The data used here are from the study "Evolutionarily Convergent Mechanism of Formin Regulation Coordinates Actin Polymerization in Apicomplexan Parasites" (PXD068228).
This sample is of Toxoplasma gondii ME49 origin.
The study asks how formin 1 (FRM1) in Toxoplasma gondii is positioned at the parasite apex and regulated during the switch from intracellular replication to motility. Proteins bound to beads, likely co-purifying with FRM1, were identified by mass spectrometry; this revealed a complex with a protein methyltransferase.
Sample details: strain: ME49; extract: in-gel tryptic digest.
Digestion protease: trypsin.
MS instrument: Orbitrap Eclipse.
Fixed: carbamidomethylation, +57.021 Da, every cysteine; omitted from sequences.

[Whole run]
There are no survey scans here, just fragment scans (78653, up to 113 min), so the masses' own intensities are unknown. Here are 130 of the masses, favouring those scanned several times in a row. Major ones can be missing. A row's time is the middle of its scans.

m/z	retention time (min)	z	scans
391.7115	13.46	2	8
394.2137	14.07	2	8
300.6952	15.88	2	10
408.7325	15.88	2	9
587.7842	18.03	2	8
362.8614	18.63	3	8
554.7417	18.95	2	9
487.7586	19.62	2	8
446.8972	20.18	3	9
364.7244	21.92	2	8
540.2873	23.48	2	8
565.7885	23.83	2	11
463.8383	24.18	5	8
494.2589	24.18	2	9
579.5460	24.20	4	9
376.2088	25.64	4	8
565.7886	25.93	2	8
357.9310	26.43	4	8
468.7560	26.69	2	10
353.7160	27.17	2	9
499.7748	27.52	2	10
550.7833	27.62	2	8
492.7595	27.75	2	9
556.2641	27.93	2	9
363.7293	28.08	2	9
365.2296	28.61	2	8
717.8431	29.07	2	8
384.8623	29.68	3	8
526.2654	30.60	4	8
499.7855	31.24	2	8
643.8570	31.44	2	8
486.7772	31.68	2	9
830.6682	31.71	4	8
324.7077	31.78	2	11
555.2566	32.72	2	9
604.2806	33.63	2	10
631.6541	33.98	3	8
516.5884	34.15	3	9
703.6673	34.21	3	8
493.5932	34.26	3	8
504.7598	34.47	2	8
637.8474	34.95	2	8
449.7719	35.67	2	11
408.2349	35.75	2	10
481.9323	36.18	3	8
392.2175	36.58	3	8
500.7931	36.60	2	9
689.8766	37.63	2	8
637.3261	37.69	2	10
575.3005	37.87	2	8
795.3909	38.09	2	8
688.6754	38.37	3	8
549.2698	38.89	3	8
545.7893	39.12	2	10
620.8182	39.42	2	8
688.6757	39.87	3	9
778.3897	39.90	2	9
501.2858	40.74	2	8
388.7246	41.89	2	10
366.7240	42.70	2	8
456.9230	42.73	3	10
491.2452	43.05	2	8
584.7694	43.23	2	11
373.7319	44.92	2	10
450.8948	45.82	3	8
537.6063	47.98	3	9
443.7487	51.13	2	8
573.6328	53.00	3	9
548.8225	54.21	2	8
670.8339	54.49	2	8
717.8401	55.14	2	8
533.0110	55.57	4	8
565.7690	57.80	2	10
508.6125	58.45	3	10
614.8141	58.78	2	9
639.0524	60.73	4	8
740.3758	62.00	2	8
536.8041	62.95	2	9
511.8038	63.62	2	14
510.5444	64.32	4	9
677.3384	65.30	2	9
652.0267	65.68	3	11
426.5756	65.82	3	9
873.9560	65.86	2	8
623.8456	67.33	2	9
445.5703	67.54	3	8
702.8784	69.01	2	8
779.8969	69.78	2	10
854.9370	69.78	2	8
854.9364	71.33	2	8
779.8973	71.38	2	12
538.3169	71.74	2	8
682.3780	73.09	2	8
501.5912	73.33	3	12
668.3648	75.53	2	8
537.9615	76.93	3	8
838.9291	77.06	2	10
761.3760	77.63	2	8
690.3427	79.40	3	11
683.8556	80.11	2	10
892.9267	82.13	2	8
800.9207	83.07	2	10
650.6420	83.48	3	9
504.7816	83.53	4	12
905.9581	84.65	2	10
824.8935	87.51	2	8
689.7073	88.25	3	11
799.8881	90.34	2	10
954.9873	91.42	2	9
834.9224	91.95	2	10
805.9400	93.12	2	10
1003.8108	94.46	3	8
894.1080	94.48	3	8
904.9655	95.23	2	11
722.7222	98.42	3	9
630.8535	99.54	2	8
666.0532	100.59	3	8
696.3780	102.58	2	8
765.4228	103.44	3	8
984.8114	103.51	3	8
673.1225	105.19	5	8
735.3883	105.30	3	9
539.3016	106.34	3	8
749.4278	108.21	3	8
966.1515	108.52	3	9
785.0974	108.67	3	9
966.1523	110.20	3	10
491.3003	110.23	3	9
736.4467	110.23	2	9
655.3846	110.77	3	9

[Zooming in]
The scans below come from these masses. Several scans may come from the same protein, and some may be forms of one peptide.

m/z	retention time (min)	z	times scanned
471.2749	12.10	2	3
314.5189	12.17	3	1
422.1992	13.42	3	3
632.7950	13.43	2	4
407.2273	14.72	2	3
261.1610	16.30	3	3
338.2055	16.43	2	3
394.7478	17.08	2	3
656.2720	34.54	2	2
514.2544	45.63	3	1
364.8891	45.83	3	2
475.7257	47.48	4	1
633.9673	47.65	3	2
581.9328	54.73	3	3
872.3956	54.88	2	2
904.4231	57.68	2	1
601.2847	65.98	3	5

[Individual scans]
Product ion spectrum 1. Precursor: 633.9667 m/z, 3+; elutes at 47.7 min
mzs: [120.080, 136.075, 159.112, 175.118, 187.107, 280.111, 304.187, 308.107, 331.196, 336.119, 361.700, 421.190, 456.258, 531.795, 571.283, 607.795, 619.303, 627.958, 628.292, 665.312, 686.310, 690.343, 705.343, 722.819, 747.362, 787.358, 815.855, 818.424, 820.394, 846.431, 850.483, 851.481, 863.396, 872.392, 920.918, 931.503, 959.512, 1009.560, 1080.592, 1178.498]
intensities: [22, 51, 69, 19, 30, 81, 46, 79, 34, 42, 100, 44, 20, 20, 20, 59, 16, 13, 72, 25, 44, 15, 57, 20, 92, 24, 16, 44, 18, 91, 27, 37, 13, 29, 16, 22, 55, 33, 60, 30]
Candidate: RLADDDTFEDDRLYR
Match probability: 0.99
Peak annotations: 120.080: Imm-F, 136.075: Imm-Y, 175.118: y1, 304.187: y4^2, 361.700: y5^2, 456.258: b4, 571.283: b5, 607.795: y9^2, 627.958: prec-18^3, 628.292: prec-17^3, 665.312: y10^2, 686.310: b6, 722.819: y11^2, 787.358: b7, 815.855: y13^2, 820.394: y6-17, 863.396: b14^2, 872.392: y14^2, 1178.498: b10
Looks chimeric with: DGYLISTGEPSK [z=2] - 331.196: y3, 336.119: b3, 705.343: y7, 818.424: y8

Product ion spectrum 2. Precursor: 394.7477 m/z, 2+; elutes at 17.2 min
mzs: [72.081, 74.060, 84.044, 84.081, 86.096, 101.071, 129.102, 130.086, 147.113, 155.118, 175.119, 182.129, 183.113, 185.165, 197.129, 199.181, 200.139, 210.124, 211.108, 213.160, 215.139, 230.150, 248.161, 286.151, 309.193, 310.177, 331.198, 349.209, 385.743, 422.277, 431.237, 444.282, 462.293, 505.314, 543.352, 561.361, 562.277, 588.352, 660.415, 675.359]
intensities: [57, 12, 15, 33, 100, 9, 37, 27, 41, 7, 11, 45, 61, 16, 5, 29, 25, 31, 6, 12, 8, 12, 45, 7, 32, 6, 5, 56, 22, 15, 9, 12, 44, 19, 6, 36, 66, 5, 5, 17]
Candidate: QVVLTTK
Match probability: 0.99
Peak annotations: 72.081: Imm-V, 74.060: Imm-T, 84.044: Imm-Q-17, 84.081: Imm-K-17, 86.096: Imm-L/I, 101.071: a1, 129.102: y1-18, 130.086: y1-17, 147.113: y1, 185.165: int(VL-28), 197.129: int(LT-18), 200.139: a2, 210.124: b2-18, 211.108: b2-17, 213.160: int(VL), 215.139: int(LT), 230.150: y2-18, 248.161: y2, 309.193: b3-18, 310.177: b3-17, 331.198: y3-18, 349.209: y3, 385.743: prec-18^2, 422.277: b4-18, 444.282: y4-18, 462.293: y4, 543.352: y5-18, 561.361: y5

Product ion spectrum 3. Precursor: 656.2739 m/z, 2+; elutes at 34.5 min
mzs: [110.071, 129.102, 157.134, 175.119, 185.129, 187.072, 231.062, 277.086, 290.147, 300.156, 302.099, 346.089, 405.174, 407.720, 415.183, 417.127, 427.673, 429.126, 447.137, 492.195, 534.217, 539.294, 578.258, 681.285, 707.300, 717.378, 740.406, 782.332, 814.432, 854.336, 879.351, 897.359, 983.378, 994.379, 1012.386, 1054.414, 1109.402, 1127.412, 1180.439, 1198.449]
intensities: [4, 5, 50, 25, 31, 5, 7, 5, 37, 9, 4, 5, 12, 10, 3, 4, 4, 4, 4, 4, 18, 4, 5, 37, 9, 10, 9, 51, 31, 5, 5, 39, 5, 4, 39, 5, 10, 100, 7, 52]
Candidate: LADDDTFEDDR
Match probability: 0.99
Peak annotations: 157.134: a2, 175.119: y1, 185.129: b2, 187.072: int(AD), 231.062: int(DD), 290.147: y2, 300.156: b3, 302.099: int(ADD), 346.089: int(DDD), 405.174: y3, 415.183: b4, 417.127: int(ADDD), 447.137: int(DDDT), 534.217: y4, 681.285: y5, 782.332: y6, 879.351: y7-18, 897.359: y7, 994.379: y8-18, 1012.386: y8, 1109.402: y9-18, 1127.412: y9, 1180.439: y10-18, 1198.449: y10

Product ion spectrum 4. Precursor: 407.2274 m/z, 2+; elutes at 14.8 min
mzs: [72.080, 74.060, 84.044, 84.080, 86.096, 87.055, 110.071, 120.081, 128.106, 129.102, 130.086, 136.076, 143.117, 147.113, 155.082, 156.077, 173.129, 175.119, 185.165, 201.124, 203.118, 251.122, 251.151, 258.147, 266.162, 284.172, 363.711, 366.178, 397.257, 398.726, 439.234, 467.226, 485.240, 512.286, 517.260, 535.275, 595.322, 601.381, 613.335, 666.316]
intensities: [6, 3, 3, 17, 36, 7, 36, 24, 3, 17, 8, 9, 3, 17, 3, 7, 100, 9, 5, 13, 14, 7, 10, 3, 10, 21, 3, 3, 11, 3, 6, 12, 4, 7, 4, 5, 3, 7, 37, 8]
Candidate: SLTDIHK
Match probability: 0.99
Peak annotations: 74.060: Imm-T, 84.080: Imm-K-17, 86.096: Imm-L/I, 110.071: Imm-H, 129.102: y1-18, 130.086: y1-17, 147.113: y1, 173.129: a2, 201.124: b2, 251.151: int(IH), 266.162: y2-18, 284.172: y2, 363.711: y6^2, 366.178: int(DIH), 397.257: y3, 467.226: int(TDIH), 512.286: y4, 595.322: y5-18, 613.335: y5

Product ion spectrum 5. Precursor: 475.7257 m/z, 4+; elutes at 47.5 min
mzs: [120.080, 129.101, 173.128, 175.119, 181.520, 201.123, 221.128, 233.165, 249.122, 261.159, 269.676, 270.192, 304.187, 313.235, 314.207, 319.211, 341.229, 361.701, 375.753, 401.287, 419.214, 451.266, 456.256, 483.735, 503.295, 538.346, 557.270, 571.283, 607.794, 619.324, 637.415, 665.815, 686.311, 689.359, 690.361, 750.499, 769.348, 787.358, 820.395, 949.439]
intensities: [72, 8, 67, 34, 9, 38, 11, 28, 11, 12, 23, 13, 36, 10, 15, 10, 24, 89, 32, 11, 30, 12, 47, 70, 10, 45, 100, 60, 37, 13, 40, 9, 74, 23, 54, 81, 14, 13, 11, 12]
Same neutral mass as scan 1, at another charge and at about the same time. Recurring here: that scan's b4, b5, b6, b7, y1, y4^2, y5^2 and y9^2.
Candidate: RLADDDTFEDDRLYR
Match probability: 0.99
Peak annotations: 120.080: Imm-F, 175.119: y1, 221.128: int(TF-28), 249.122: int(TF), 270.192: b2, 304.187: y4^2, 313.235: a3, 341.229: b3, 361.701: y5^2, 419.214: y6^2, 451.266: y3, 456.256: b4, 483.735: y7^2, 557.270: y8^2, 571.283: b5, 607.794: y9^2, 686.311: b6, 769.348: b7-18, 787.358: b7, 820.395: y6-17, 949.439: y7-17
Looks chimeric with: TVLVHLLR [z=2] - 201.123: b2, 314.207: b3, 401.287: y3, 538.346: y4, 637.415: y5, 750.499: y6

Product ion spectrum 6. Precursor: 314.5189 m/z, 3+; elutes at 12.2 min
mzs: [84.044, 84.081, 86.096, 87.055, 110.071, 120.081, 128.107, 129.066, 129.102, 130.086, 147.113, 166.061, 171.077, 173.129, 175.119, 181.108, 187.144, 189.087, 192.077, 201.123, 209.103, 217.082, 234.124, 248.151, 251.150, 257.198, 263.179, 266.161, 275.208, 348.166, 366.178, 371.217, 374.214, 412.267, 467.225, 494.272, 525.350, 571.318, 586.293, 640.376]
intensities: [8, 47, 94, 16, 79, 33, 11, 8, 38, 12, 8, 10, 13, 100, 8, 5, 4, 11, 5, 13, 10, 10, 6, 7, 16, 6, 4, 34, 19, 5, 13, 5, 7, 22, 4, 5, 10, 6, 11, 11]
Relative to scan 4, the neutral mass is about 128.09 Da heavier. Recurring here: that scan's b2 and y1. Shifted by that mass: that scan's y2 to 412.267 (y3 here), y3 to 525.350 (y4 here), y4 to 640.376 (y5 here).
Candidate: SLTDIHKK
Match probability: 0.99
Peak annotations: 84.081: Imm-K-17, 86.096: Imm-L/I, 110.071: Imm-H, 129.102: y1-18, 130.086: y1-17, 147.113: y1, 173.129: a2, 189.087: int(TD-28), 201.123: b2, 217.082: int(TD), 251.150: int(IH), 257.198: y2-18, 263.179: y4^2, 266.161: int(HK), 275.208: y2, 366.178: int(DIH), 371.217: y6^2, 412.267: y3, 467.225: int(TDIH), 494.272: int(DIHK), 525.350: y4, 640.376: y5

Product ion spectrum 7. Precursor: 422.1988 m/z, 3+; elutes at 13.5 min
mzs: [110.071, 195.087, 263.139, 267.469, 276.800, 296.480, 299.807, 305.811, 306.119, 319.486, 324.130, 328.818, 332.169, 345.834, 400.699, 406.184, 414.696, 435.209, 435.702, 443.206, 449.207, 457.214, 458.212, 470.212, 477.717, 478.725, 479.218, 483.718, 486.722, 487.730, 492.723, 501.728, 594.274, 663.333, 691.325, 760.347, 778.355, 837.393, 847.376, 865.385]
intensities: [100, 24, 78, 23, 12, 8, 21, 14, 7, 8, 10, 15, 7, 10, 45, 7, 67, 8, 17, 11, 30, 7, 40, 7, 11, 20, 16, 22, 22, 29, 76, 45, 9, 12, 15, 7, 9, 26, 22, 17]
Candidate: HGENRPHSSPF
Match probability: 0.99
Peak annotations: 110.071: Imm-H, 195.087: b2, 263.139: y2, 306.119: b3-18, 324.130: b3, 406.184: b7-17^2, 414.696: b7^2, 449.207: b8-18^2, 457.214: int(GENR), 458.212: b8^2, 492.723: b9-18^2, 501.728: b9^2, 594.274: b5, 663.333: a6, 691.325: b6

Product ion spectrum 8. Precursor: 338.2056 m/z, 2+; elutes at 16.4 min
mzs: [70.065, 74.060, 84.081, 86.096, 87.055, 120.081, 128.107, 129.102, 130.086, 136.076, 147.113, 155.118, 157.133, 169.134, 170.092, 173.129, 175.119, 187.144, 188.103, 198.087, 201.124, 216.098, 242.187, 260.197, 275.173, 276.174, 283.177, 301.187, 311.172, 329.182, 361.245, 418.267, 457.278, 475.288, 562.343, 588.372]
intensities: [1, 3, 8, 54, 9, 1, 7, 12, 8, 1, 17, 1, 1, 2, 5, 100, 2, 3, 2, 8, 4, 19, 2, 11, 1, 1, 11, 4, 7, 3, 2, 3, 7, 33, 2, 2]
Candidate: SLGGTLK
Match probability: 0.95
Peak annotations: 74.060: Imm-T, 84.081: Imm-K-17, 86.096: Imm-L/I, 129.102: y1-18, 130.086: y1-17, 147.113: y1, 173.129: a2, 198.087: int(GGT-18), 201.124: b2, 216.098: int(GGT), 242.187: y2-18, 260.197: y2, 329.182: int(LGGT), 361.245: y3, 418.267: y4, 457.278: y5-18, 475.288: y5, 588.372: y6

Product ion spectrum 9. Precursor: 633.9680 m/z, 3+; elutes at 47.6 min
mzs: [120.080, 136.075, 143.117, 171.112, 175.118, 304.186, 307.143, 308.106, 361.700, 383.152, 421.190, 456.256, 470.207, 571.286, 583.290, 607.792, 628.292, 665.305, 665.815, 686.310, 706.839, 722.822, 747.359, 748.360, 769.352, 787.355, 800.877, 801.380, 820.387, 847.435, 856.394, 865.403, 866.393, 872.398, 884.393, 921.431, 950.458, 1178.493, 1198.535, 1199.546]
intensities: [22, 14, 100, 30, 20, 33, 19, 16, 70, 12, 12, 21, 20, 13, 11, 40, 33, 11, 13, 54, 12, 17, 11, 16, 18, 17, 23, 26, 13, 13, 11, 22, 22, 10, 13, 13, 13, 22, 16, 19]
The same precursor as scan 1 and at about the same time. Shared peaks include that scan's b10, y1, y4^2, y5^2, y9^2, y10^2, y11^2 and y14^2.
Candidate: RLADDDTFEDDRLYR
Match probability: 0.99
Peak annotations: 120.080: Imm-F, 136.075: Imm-Y, 175.118: y1, 304.186: y4^2, 361.700: y5^2, 456.256: b4, 571.286: b5, 607.792: y9^2, 628.292: prec-17^3, 665.305: y10^2, 686.310: b6, 722.822: y11^2, 769.352: b7-18, 787.355: b7, 820.387: y6-17, 872.398: y14^2, 1178.493: b10

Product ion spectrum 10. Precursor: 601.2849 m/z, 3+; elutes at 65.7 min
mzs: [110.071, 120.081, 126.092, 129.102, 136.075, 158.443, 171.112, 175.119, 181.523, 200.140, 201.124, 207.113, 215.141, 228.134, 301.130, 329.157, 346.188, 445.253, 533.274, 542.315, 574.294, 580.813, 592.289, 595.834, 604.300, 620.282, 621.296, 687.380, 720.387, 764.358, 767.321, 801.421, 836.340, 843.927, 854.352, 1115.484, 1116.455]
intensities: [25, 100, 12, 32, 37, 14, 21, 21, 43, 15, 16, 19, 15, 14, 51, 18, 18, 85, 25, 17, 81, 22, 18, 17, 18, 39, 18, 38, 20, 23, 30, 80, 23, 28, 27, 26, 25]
Candidate: YHVGYM(+15.99)SFNLEVNGR
Match probability: 0.99
Peak annotations: 110.071: Imm-H, 120.081: Imm-F, 136.075: Imm-Y, 175.119: y1, 200.140: int(NL-28), 228.134: int(NL), 301.130: b2, 329.157: y3-17, 346.188: y3, 445.253: y4, 574.294: y5, 592.289: a5, 620.282: b5, 687.380: y6, 767.321: b6, 801.421: y7, 836.340: b7-18, 854.352: b7

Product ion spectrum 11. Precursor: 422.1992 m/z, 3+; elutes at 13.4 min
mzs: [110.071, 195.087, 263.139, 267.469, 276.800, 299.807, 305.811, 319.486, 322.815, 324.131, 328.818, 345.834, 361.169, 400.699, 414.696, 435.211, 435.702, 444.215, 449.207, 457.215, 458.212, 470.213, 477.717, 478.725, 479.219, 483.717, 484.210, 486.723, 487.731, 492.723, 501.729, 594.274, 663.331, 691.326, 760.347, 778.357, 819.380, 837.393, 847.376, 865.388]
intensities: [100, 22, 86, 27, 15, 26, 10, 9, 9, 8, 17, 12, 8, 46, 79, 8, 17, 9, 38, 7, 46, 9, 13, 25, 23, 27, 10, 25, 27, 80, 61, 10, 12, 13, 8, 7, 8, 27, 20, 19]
Same precursor as scan 7 and at about the same time. Shared peaks include scan 7's b2, b3, b5, b6, b7^2, b8^2, b9^2 and y2.
Candidate: HGENRPHSSPF
Match probability: 0.99
Peak annotations: 110.071: Imm-H, 195.087: b2, 263.139: y2, 324.131: b3, 414.696: b7^2, 449.207: b8-18^2, 457.215: int(GENR), 458.212: b8^2, 492.723: b9-18^2, 501.729: b9^2, 594.274: b5, 663.331: a6, 691.326: b6

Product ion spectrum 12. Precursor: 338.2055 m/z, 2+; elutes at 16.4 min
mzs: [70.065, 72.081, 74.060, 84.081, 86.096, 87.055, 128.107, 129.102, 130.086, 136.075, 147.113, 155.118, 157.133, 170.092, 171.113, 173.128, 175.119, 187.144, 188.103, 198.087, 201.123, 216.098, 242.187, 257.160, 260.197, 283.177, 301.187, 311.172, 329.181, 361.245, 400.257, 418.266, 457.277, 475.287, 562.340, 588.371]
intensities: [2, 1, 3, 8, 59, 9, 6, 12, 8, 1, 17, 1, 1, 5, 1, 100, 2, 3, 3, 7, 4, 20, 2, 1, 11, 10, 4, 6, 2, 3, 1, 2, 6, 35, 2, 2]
The same precursor as scan 8 and at about the same time. Recurring here: that scan's b2, y1, y2, y3, y4, y5 and y6.
Candidate: SLGGTLK
Match probability: 0.98
Peak annotations: 74.060: Imm-T, 84.081: Imm-K-17, 86.096: Imm-L/I, 129.102: y1-18, 130.086: y1-17, 147.113: y1, 171.113: int(LG), 173.128: a2, 198.087: int(GGT-18), 201.123: b2, 216.098: int(GGT), 242.187: y2-18, 260.197: y2, 329.181: int(LGGT), 361.245: y3, 400.257: y4-18, 418.266: y4, 457.277: y5-18, 475.287: y5, 588.371: y6

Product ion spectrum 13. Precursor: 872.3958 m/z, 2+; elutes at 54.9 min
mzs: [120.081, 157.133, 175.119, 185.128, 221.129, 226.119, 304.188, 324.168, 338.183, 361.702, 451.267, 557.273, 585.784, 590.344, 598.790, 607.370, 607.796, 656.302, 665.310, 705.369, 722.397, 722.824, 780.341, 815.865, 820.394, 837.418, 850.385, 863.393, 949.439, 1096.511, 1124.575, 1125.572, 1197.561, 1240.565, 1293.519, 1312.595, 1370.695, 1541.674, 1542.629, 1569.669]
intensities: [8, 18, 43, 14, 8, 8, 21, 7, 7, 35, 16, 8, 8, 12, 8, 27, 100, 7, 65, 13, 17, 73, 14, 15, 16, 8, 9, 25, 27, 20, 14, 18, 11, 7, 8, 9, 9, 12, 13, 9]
Relative to scan 5, this peptide measures about 156.10 Da lighter. The peaks in common include that scan's y1, y3, y8^2 and y9^2. Moved by the same mass: scan 5's b3 to 185.128 (b2 here).
Candidate: LADDDTFEDDRLYR
Match probability: 0.99
Peak annotations: 120.081: Imm-F, 157.133: a2, 175.119: y1, 185.128: b2, 338.183: y2, 451.267: y3, 557.273: y8^2, 590.344: y4-17, 598.790: y9-18^2, 607.370: y4, 607.796: y9^2, 656.302: y10-18^2, 665.310: y10^2, 705.369: y5-17, 722.397: y5, 722.824: y11^2, 780.341: y12^2, 815.865: y13^2, 820.394: y6-17, 837.418: y6, 863.393: prec-18^2, 949.439: y7-17, 1096.511: y8-17, 1197.561: y9-17, 1293.519: b11, 1312.595: y10-17, 1541.674: y12-18, 1542.629: y12-17, 1569.669: b13

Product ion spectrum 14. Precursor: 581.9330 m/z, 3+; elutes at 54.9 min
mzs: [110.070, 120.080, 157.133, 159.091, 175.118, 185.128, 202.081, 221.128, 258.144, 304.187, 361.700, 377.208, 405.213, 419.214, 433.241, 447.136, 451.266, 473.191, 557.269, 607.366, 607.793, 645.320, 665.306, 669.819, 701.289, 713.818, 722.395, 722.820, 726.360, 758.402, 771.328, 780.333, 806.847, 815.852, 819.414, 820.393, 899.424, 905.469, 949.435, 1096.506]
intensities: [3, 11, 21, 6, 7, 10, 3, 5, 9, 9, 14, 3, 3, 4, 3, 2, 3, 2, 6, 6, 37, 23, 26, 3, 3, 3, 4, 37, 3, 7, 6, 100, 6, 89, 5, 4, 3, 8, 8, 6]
Same neutral mass as scan 13, in a different charge state and at about the same time. The peaks in common include that scan's y4, y5, y8^2, y9^2, y10^2, y11^2, y12^2 and y13^2.
Candidate: LADDDTFEDDRLYR
Match probability: 0.99
Peak annotations: 120.080: Imm-F, 157.133: a2, 175.118: y1, 185.128: b2, 304.187: y4^2, 361.700: y5^2, 419.214: y6^2, 447.136: int(DDDT), 451.266: y3, 557.269: y8^2, 607.366: y4, 607.793: y9^2, 665.306: y10^2, 713.818: y11-18^2, 722.395: y5, 722.820: y11^2, 771.328: y12-18^2, 780.333: y12^2, 806.847: y13-18^2, 815.852: y13^2, 819.414: y6-18, 820.393: y6-17, 949.435: y7-17, 1096.506: y8-17
Looks chimeric with: SGLFLPDSAQK [z=2] - 258.144: b3, 405.213: b4, 433.241: y4, 645.320: y6, 758.402: y7, 905.469: y8

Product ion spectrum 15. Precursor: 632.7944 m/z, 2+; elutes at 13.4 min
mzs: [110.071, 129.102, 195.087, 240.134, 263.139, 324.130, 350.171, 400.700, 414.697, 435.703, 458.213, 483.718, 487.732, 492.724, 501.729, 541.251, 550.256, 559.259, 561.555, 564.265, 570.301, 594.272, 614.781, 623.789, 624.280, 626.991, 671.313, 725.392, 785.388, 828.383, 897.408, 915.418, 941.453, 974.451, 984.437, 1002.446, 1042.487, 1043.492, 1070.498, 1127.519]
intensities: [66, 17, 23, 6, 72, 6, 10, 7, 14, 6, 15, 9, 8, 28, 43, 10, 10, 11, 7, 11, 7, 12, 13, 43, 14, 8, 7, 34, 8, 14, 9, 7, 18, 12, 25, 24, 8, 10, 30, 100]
Same neutral mass as scan 7, in a different charge state and at about the same time. Recurring here: that scan's b2, b3, b5, b7^2, b8^2, b9^2 and y2.
Candidate: HGENRPHSSPF
Match probability: 0.99
Peak annotations: 110.071: Imm-H, 195.087: b2, 263.139: y2, 324.130: b3, 350.171: y3, 414.697: b7^2, 458.213: b8^2, 492.724: b9-18^2, 501.729: b9^2, 541.251: b10-18^2, 550.256: b10^2, 564.265: y10^2, 594.272: b5, 623.789: prec-18^2, 624.280: prec-17^2, 671.313: y6, 828.383: b7, 897.408: b8-18, 915.418: b8, 941.453: y8, 974.451: a9, 984.437: b9-18, 1002.446: b9, 1070.498: y9, 1127.519: y10

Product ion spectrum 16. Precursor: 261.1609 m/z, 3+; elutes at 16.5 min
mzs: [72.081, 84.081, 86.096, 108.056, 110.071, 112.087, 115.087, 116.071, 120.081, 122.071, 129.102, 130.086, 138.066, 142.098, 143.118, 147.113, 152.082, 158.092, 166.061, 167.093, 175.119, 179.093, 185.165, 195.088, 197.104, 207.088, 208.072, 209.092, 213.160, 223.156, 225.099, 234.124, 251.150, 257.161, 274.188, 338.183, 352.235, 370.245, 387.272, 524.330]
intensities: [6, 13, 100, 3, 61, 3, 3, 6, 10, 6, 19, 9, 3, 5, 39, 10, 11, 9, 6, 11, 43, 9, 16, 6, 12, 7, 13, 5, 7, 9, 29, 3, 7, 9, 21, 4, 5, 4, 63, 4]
Candidate: GLSHLVR
Match probability: 0.95
Peak annotations: 72.081: Imm-V, 86.096: Imm-L/I, 110.071: Imm-H, 112.087: Imm-R-17, 143.118: a2, 158.092: y1-17, 175.119: y1, 185.165: int(LV-28), 197.104: int(SH-28), 207.088: int(SH-18), 213.160: int(LV), 223.156: int(HL-28), 225.099: int(SH), 251.150: int(HL), 257.161: y2-17, 274.188: y2, 338.183: int(LSH), 370.245: y3-17, 387.272: y3, 524.330: y4

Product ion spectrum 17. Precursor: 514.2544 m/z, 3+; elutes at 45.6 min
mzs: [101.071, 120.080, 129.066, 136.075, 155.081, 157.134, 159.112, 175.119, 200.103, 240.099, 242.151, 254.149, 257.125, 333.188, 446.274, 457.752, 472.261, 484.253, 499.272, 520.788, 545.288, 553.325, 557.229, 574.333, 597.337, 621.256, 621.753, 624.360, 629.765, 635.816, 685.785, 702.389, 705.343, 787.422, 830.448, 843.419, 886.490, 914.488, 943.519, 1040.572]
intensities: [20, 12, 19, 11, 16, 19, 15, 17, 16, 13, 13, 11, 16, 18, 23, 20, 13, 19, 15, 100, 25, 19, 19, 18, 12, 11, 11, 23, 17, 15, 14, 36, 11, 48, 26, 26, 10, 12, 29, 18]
Candidate: GAAADDPGVYAHLAGR
Match probability: 0.99
Peak annotations: 101.071: a2, 129.066: b2, 136.075: Imm-Y, 155.081: int(PG), 175.119: y1, 200.103: b3, 242.151: int(LAG), 254.149: int(PGV), 472.261: y9^2, 520.788: y10^2, 553.325: y5, 624.360: y6, 635.816: y12^2, 787.422: y7, 886.490: y8, 943.519: y9, 1040.572: y10
Looks chimeric with: VQQQIIQQQLSAR [z=3] - 333.188: y3, 446.274: y4, 484.253: b4, 574.333: y5, 597.337: b5, 702.389: y6, 830.448: y7

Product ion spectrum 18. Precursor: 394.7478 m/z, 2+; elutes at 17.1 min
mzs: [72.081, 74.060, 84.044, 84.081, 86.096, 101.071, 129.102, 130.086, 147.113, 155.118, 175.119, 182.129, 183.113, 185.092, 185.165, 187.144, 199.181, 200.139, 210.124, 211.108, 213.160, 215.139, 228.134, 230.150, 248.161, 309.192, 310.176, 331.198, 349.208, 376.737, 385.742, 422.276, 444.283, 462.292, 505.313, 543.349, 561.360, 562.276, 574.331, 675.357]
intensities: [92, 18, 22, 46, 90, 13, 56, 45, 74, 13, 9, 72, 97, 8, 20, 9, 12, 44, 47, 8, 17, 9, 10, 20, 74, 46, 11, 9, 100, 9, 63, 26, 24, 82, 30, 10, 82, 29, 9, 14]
The same precursor as scan 2 and at about the same time. Recurring here: scan 2's y1, y2, y3, y4 and y5.
Candidate: QVVLTTK
Match probability: 0.99
Peak annotations: 72.081: Imm-V, 74.060: Imm-T, 84.044: Imm-Q-17, 84.081: Imm-K-17, 86.096: Imm-L/I, 101.071: a1, 129.102: y1-18, 130.086: y1-17, 147.113: y1, 185.165: int(VL-28), 187.144: int(LT-28), 200.139: a2, 210.124: b2-18, 211.108: b2-17, 213.160: int(VL), 215.139: int(LT), 228.134: b2, 230.150: y2-18, 248.161: y2, 309.192: b3-18, 310.176: b3-17, 331.198: y3-18, 349.208: y3, 385.742: prec-18^2, 422.276: b4-18, 444.283: y4-18, 462.292: y4, 543.349: y5-18, 561.360: y5

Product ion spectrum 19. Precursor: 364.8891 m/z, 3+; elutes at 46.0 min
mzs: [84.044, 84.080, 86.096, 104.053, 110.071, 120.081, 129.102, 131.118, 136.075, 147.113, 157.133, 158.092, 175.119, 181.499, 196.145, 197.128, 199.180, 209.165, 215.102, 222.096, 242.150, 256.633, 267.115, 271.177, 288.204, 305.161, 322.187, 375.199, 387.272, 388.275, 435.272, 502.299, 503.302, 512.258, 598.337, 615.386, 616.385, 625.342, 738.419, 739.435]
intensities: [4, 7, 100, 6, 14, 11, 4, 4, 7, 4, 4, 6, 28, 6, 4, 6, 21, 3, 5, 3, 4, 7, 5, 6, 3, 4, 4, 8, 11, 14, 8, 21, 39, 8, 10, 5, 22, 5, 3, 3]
Candidate: LLQLLHAER
Match probability: 0.99
Peak annotations: 84.044: Imm-E-18, 86.096: Imm-L/I, 110.071: Imm-H, 158.092: y1-17, 175.119: y1, 199.180: a2, 209.165: b2-18, 242.150: int(LQ), 256.633: y4^2, 322.187: int(LHA), 375.199: y3, 435.272: int(LLHA), 512.258: y4, 625.342: y5, 738.419: y6

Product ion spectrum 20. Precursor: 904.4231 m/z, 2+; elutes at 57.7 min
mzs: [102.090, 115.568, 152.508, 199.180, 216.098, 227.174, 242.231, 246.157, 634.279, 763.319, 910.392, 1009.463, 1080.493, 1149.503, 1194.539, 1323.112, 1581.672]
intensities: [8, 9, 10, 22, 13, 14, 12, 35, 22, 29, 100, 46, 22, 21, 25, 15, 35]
Candidate: LLSGDQNAVFESGEDAR
Match probability: 0.99
Peak annotations: 199.180: a2, 227.174: b2, 246.157: y2, 634.279: y6, 763.319: y7, 910.392: y8, 1009.463: y9, 1080.493: y10, 1194.539: y11, 1581.672: y15

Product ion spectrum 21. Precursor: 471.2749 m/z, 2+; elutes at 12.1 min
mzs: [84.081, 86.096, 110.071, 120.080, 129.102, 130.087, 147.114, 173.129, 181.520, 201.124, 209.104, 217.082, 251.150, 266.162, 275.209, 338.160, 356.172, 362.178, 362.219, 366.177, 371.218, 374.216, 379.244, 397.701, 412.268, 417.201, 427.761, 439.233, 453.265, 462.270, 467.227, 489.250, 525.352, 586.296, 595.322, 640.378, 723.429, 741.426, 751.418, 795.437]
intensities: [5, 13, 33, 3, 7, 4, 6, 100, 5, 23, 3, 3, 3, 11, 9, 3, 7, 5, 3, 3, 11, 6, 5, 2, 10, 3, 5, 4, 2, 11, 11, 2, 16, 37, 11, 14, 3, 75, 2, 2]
Same neutral mass as scan 6, at another charge and at about the same time. The peaks in common include scan 6's b2, y1, y2, y3, y4, y5 and y6^2.
Candidate: SLTDIHKK
Match probability: 0.99
Peak annotations: 84.081: Imm-K-17, 86.096: Imm-L/I, 110.071: Imm-H, 129.102: y1-18, 130.087: y1-17, 147.114: y1, 173.129: a2, 201.124: b2, 217.082: int(TD), 251.150: int(IH), 266.162: int(HK), 275.209: y2, 366.177: int(DIH), 371.218: y6^2, 379.244: int(IHK), 412.268: y3, 417.201: b4, 427.761: y7^2, 462.270: prec-18^2, 467.227: int(TDIH), 525.352: y4, 640.378: y5, 741.426: y6, 795.437: b7

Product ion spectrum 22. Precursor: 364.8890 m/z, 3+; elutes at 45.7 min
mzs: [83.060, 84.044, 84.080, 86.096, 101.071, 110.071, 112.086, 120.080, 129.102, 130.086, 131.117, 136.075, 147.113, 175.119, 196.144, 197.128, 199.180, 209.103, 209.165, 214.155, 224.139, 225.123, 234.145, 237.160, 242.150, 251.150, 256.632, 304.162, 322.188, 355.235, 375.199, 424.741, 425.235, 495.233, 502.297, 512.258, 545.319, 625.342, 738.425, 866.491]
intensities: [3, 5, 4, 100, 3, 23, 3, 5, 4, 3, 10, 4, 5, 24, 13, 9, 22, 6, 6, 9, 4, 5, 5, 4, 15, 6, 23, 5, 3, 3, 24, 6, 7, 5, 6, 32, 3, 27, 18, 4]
The same precursor as scan 19 and at about the same time. The peaks in common include that scan's y1, y3, y4, y4^2, y5 and y6.
Candidate: LLQLLHAER
Match probability: 0.99
Peak annotations: 84.044: Imm-E-18, 86.096: Imm-L/I, 101.071: Imm-Q, 110.071: Imm-H, 112.086: Imm-R-17, 175.119: y1, 199.180: a2, 209.103: int(HA), 209.165: b2-18, 214.155: int(LQ-28), 242.150: int(LQ), 251.150: int(LH), 256.632: y4^2, 304.162: y2, 322.188: int(LHA), 355.235: b3, 375.199: y3, 424.741: y7-18^2, 425.235: y7-17^2, 495.233: y4-17, 512.258: y4, 625.342: y5, 738.425: y6, 866.491: y7

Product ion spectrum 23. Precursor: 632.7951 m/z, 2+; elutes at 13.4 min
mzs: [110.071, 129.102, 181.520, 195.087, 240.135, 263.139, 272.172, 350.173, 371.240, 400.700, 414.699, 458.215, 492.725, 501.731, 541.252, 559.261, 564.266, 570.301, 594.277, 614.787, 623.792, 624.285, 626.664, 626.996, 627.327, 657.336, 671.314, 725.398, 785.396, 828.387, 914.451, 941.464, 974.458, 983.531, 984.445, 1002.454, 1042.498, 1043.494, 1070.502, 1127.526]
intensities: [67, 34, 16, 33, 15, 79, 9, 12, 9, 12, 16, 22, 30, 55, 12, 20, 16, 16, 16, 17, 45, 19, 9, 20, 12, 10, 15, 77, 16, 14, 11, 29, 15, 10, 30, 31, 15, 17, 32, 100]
The same neutral mass as scan 11, at another charge and at about the same time. Shared peaks include that scan's b2, b5, b7^2, b8^2, b9^2 and y2.
Candidate: HGENRPHSSPF
Match probability: 0.99
Peak annotations: 110.071: Imm-H, 195.087: b2, 263.139: y2, 350.173: y3, 414.699: b7^2, 458.215: b8^2, 492.725: b9-18^2, 501.731: b9^2, 541.252: b10-18^2, 564.266: y10^2, 594.277: b5, 623.792: prec-18^2, 624.285: prec-17^2, 671.314: y6, 828.387: b7, 941.464: y8, 974.458: a9, 984.445: b9-18, 1002.454: b9, 1070.502: y9, 1127.526: y10

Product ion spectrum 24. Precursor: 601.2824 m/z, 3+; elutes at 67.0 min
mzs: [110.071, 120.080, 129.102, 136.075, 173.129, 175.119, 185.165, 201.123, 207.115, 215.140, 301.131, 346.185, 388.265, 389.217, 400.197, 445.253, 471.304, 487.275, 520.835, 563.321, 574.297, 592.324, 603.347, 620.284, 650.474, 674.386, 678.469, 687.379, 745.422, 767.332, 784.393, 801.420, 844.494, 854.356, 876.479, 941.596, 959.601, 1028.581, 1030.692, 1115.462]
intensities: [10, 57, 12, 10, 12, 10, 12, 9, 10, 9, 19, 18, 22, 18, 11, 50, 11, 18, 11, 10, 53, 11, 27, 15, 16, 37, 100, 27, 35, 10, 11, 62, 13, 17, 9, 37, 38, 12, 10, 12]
The same precursor as scan 10. The peaks in common include that scan's b6, b7, y1, y3, y4, y5, y6 and y7.
Candidate: YHVGYM(+15.99)SFNLEVNGR
Match probability: 0.99
Peak annotations: 110.071: Imm-H, 120.080: Imm-F, 136.075: Imm-Y, 175.119: y1, 301.131: b2, 346.185: y3, 400.197: b3, 445.253: y4, 574.297: y5, 620.284: b5, 687.379: y6, 767.332: b6, 784.393: y7-17, 801.420: y7, 854.356: b7, 1115.462: b9
Looks chimeric with: VLVRPLPPSVAATLNQK [z=3] - 389.217: y3, 603.347: y5, 674.386: y6, 678.469: b6, 745.422: y7, 844.494: y8, 959.601: b9, 1028.581: y10

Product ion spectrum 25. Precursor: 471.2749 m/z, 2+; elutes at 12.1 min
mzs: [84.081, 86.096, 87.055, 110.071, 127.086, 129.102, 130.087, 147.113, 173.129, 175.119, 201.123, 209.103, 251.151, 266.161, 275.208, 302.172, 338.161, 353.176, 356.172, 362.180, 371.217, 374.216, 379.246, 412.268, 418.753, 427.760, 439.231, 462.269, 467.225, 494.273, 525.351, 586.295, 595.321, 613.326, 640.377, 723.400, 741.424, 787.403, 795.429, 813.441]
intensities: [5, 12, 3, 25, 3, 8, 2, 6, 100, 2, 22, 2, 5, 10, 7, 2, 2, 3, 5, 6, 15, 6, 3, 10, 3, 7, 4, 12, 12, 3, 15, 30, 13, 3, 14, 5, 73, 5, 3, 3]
Same precursor as scan 21 and at about the same time. Shared peaks include scan 21's y1, y2, y3, y4, y5, y6, y6^2 and y7^2.
Candidate: SLTDIHKK
Match probability: 0.99
Peak annotations: 84.081: Imm-K-17, 86.096: Imm-L/I, 110.071: Imm-H, 129.102: y1-18, 130.087: y1-17, 147.113: y1, 173.129: a2, 201.123: b2, 251.151: int(IH), 266.161: int(HK), 275.208: y2, 302.172: b3, 371.217: y6^2, 379.246: int(IHK), 412.268: y3, 418.753: y7-18^2, 427.760: y7^2, 462.269: prec-18^2, 467.225: int(TDIH), 494.273: int(DIHK), 525.351: y4, 640.377: y5, 741.424: y6

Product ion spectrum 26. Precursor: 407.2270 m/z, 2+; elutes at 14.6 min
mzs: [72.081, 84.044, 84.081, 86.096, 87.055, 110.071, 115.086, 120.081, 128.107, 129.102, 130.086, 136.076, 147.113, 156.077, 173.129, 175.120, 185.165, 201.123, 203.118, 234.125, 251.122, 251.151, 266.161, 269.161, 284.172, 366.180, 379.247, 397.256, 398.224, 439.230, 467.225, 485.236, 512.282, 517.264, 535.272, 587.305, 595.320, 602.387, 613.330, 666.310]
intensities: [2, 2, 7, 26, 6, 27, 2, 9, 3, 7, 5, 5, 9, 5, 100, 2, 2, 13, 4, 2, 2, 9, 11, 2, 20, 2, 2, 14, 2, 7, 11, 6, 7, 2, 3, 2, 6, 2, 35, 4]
Same precursor as scan 4 and at about the same time. Recurring here: that scan's b2, y1, y2, y3, y4 and y5.
Candidate: SLTDIHK
Match probability: 0.99
Peak annotations: 84.081: Imm-K-17, 86.096: Imm-L/I, 110.071: Imm-H, 129.102: y1-18, 130.086: y1-17, 147.113: y1, 173.129: a2, 201.123: b2, 251.151: int(IH), 266.161: y2-18, 284.172: y2, 366.180: int(DIH), 379.247: y3-18, 397.256: y3, 398.224: prec-18^2, 467.225: int(TDIH), 512.282: y4, 595.320: y5-18, 613.330: y5

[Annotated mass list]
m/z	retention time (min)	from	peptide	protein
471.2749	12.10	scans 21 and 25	SLTDIHKK	Rhoptry protein ROP15 (A0A7J6KEX9)
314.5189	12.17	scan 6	SLTDIHKK	Rhoptry protein ROP15 (A0A7J6KEX9)
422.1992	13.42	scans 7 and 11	HGENRPHSSPF	Rhoptry protein ROP15 (A0A7J6KEX9)
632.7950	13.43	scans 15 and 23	HGENRPHSSPF	Rhoptry protein ROP15 (A0A7J6KEX9)
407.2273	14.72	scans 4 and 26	SLTDIHK	Rhoptry protein ROP15 (A0A7J6KEX9)
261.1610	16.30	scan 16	GLSHLVR	Rhoptry protein ROP15 (A0A7J6KEX9)
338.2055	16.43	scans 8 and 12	SLGGTLK	Rhoptry protein ROP15 (A0A7J6KEX9)
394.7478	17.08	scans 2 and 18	QVVLTTK	Rhoptry protein ROP15 (A0A7J6KEX9)
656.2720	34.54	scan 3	LADDDTFEDDR	Rhoptry protein ROP15 (A0A7J6KEX9)
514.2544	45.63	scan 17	GAAADDPGVYAHLAGR	Transmembrane protein (A0A125YMP7)
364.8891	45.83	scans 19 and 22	LLQLLHAER	Transmembrane protein (A0A125YMP7)
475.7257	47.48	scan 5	RLADDDTFEDDRLYR	Rhoptry protein ROP15 (A0A7J6KEX9)
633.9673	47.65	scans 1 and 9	RLADDDTFEDDRLYR	Rhoptry protein ROP15 (A0A7J6KEX9)
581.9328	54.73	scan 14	LADDDTFEDDRLYR	Rhoptry protein ROP15 (A0A7J6KEX9)
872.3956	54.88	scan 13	LADDDTFEDDRLYR	Rhoptry protein ROP15 (A0A7J6KEX9)
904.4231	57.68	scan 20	LLSGDQNAVFESGEDAR	Transmembrane protein (A0A125YMP7)
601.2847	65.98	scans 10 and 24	YHVGYM(+15.99)SFNLEVNGR	Rhoptry protein ROP15 (A0A7J6KEX9)

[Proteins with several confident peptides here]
- Scans 1, 2, 3, 4, 5, 6, 7, 8, 9, 10, 11, 12, 13, 14, 15, 16, 18, 21, 23, 24, 25 and 26: 10 peptides of Rhoptry protein ROP15 (TGRH88_008770, A0A7J6KEX9). These scans cover residues 254-297, 302-308, 312-319 and 323-333 of its 333 residues.
- Scans 17, 19, 20 and 22: 3 peptides of Transmembrane protein (TGME49_250040, A0A125YMP7). These scans cover residues 136-160 and 173-189 of its 263 residues.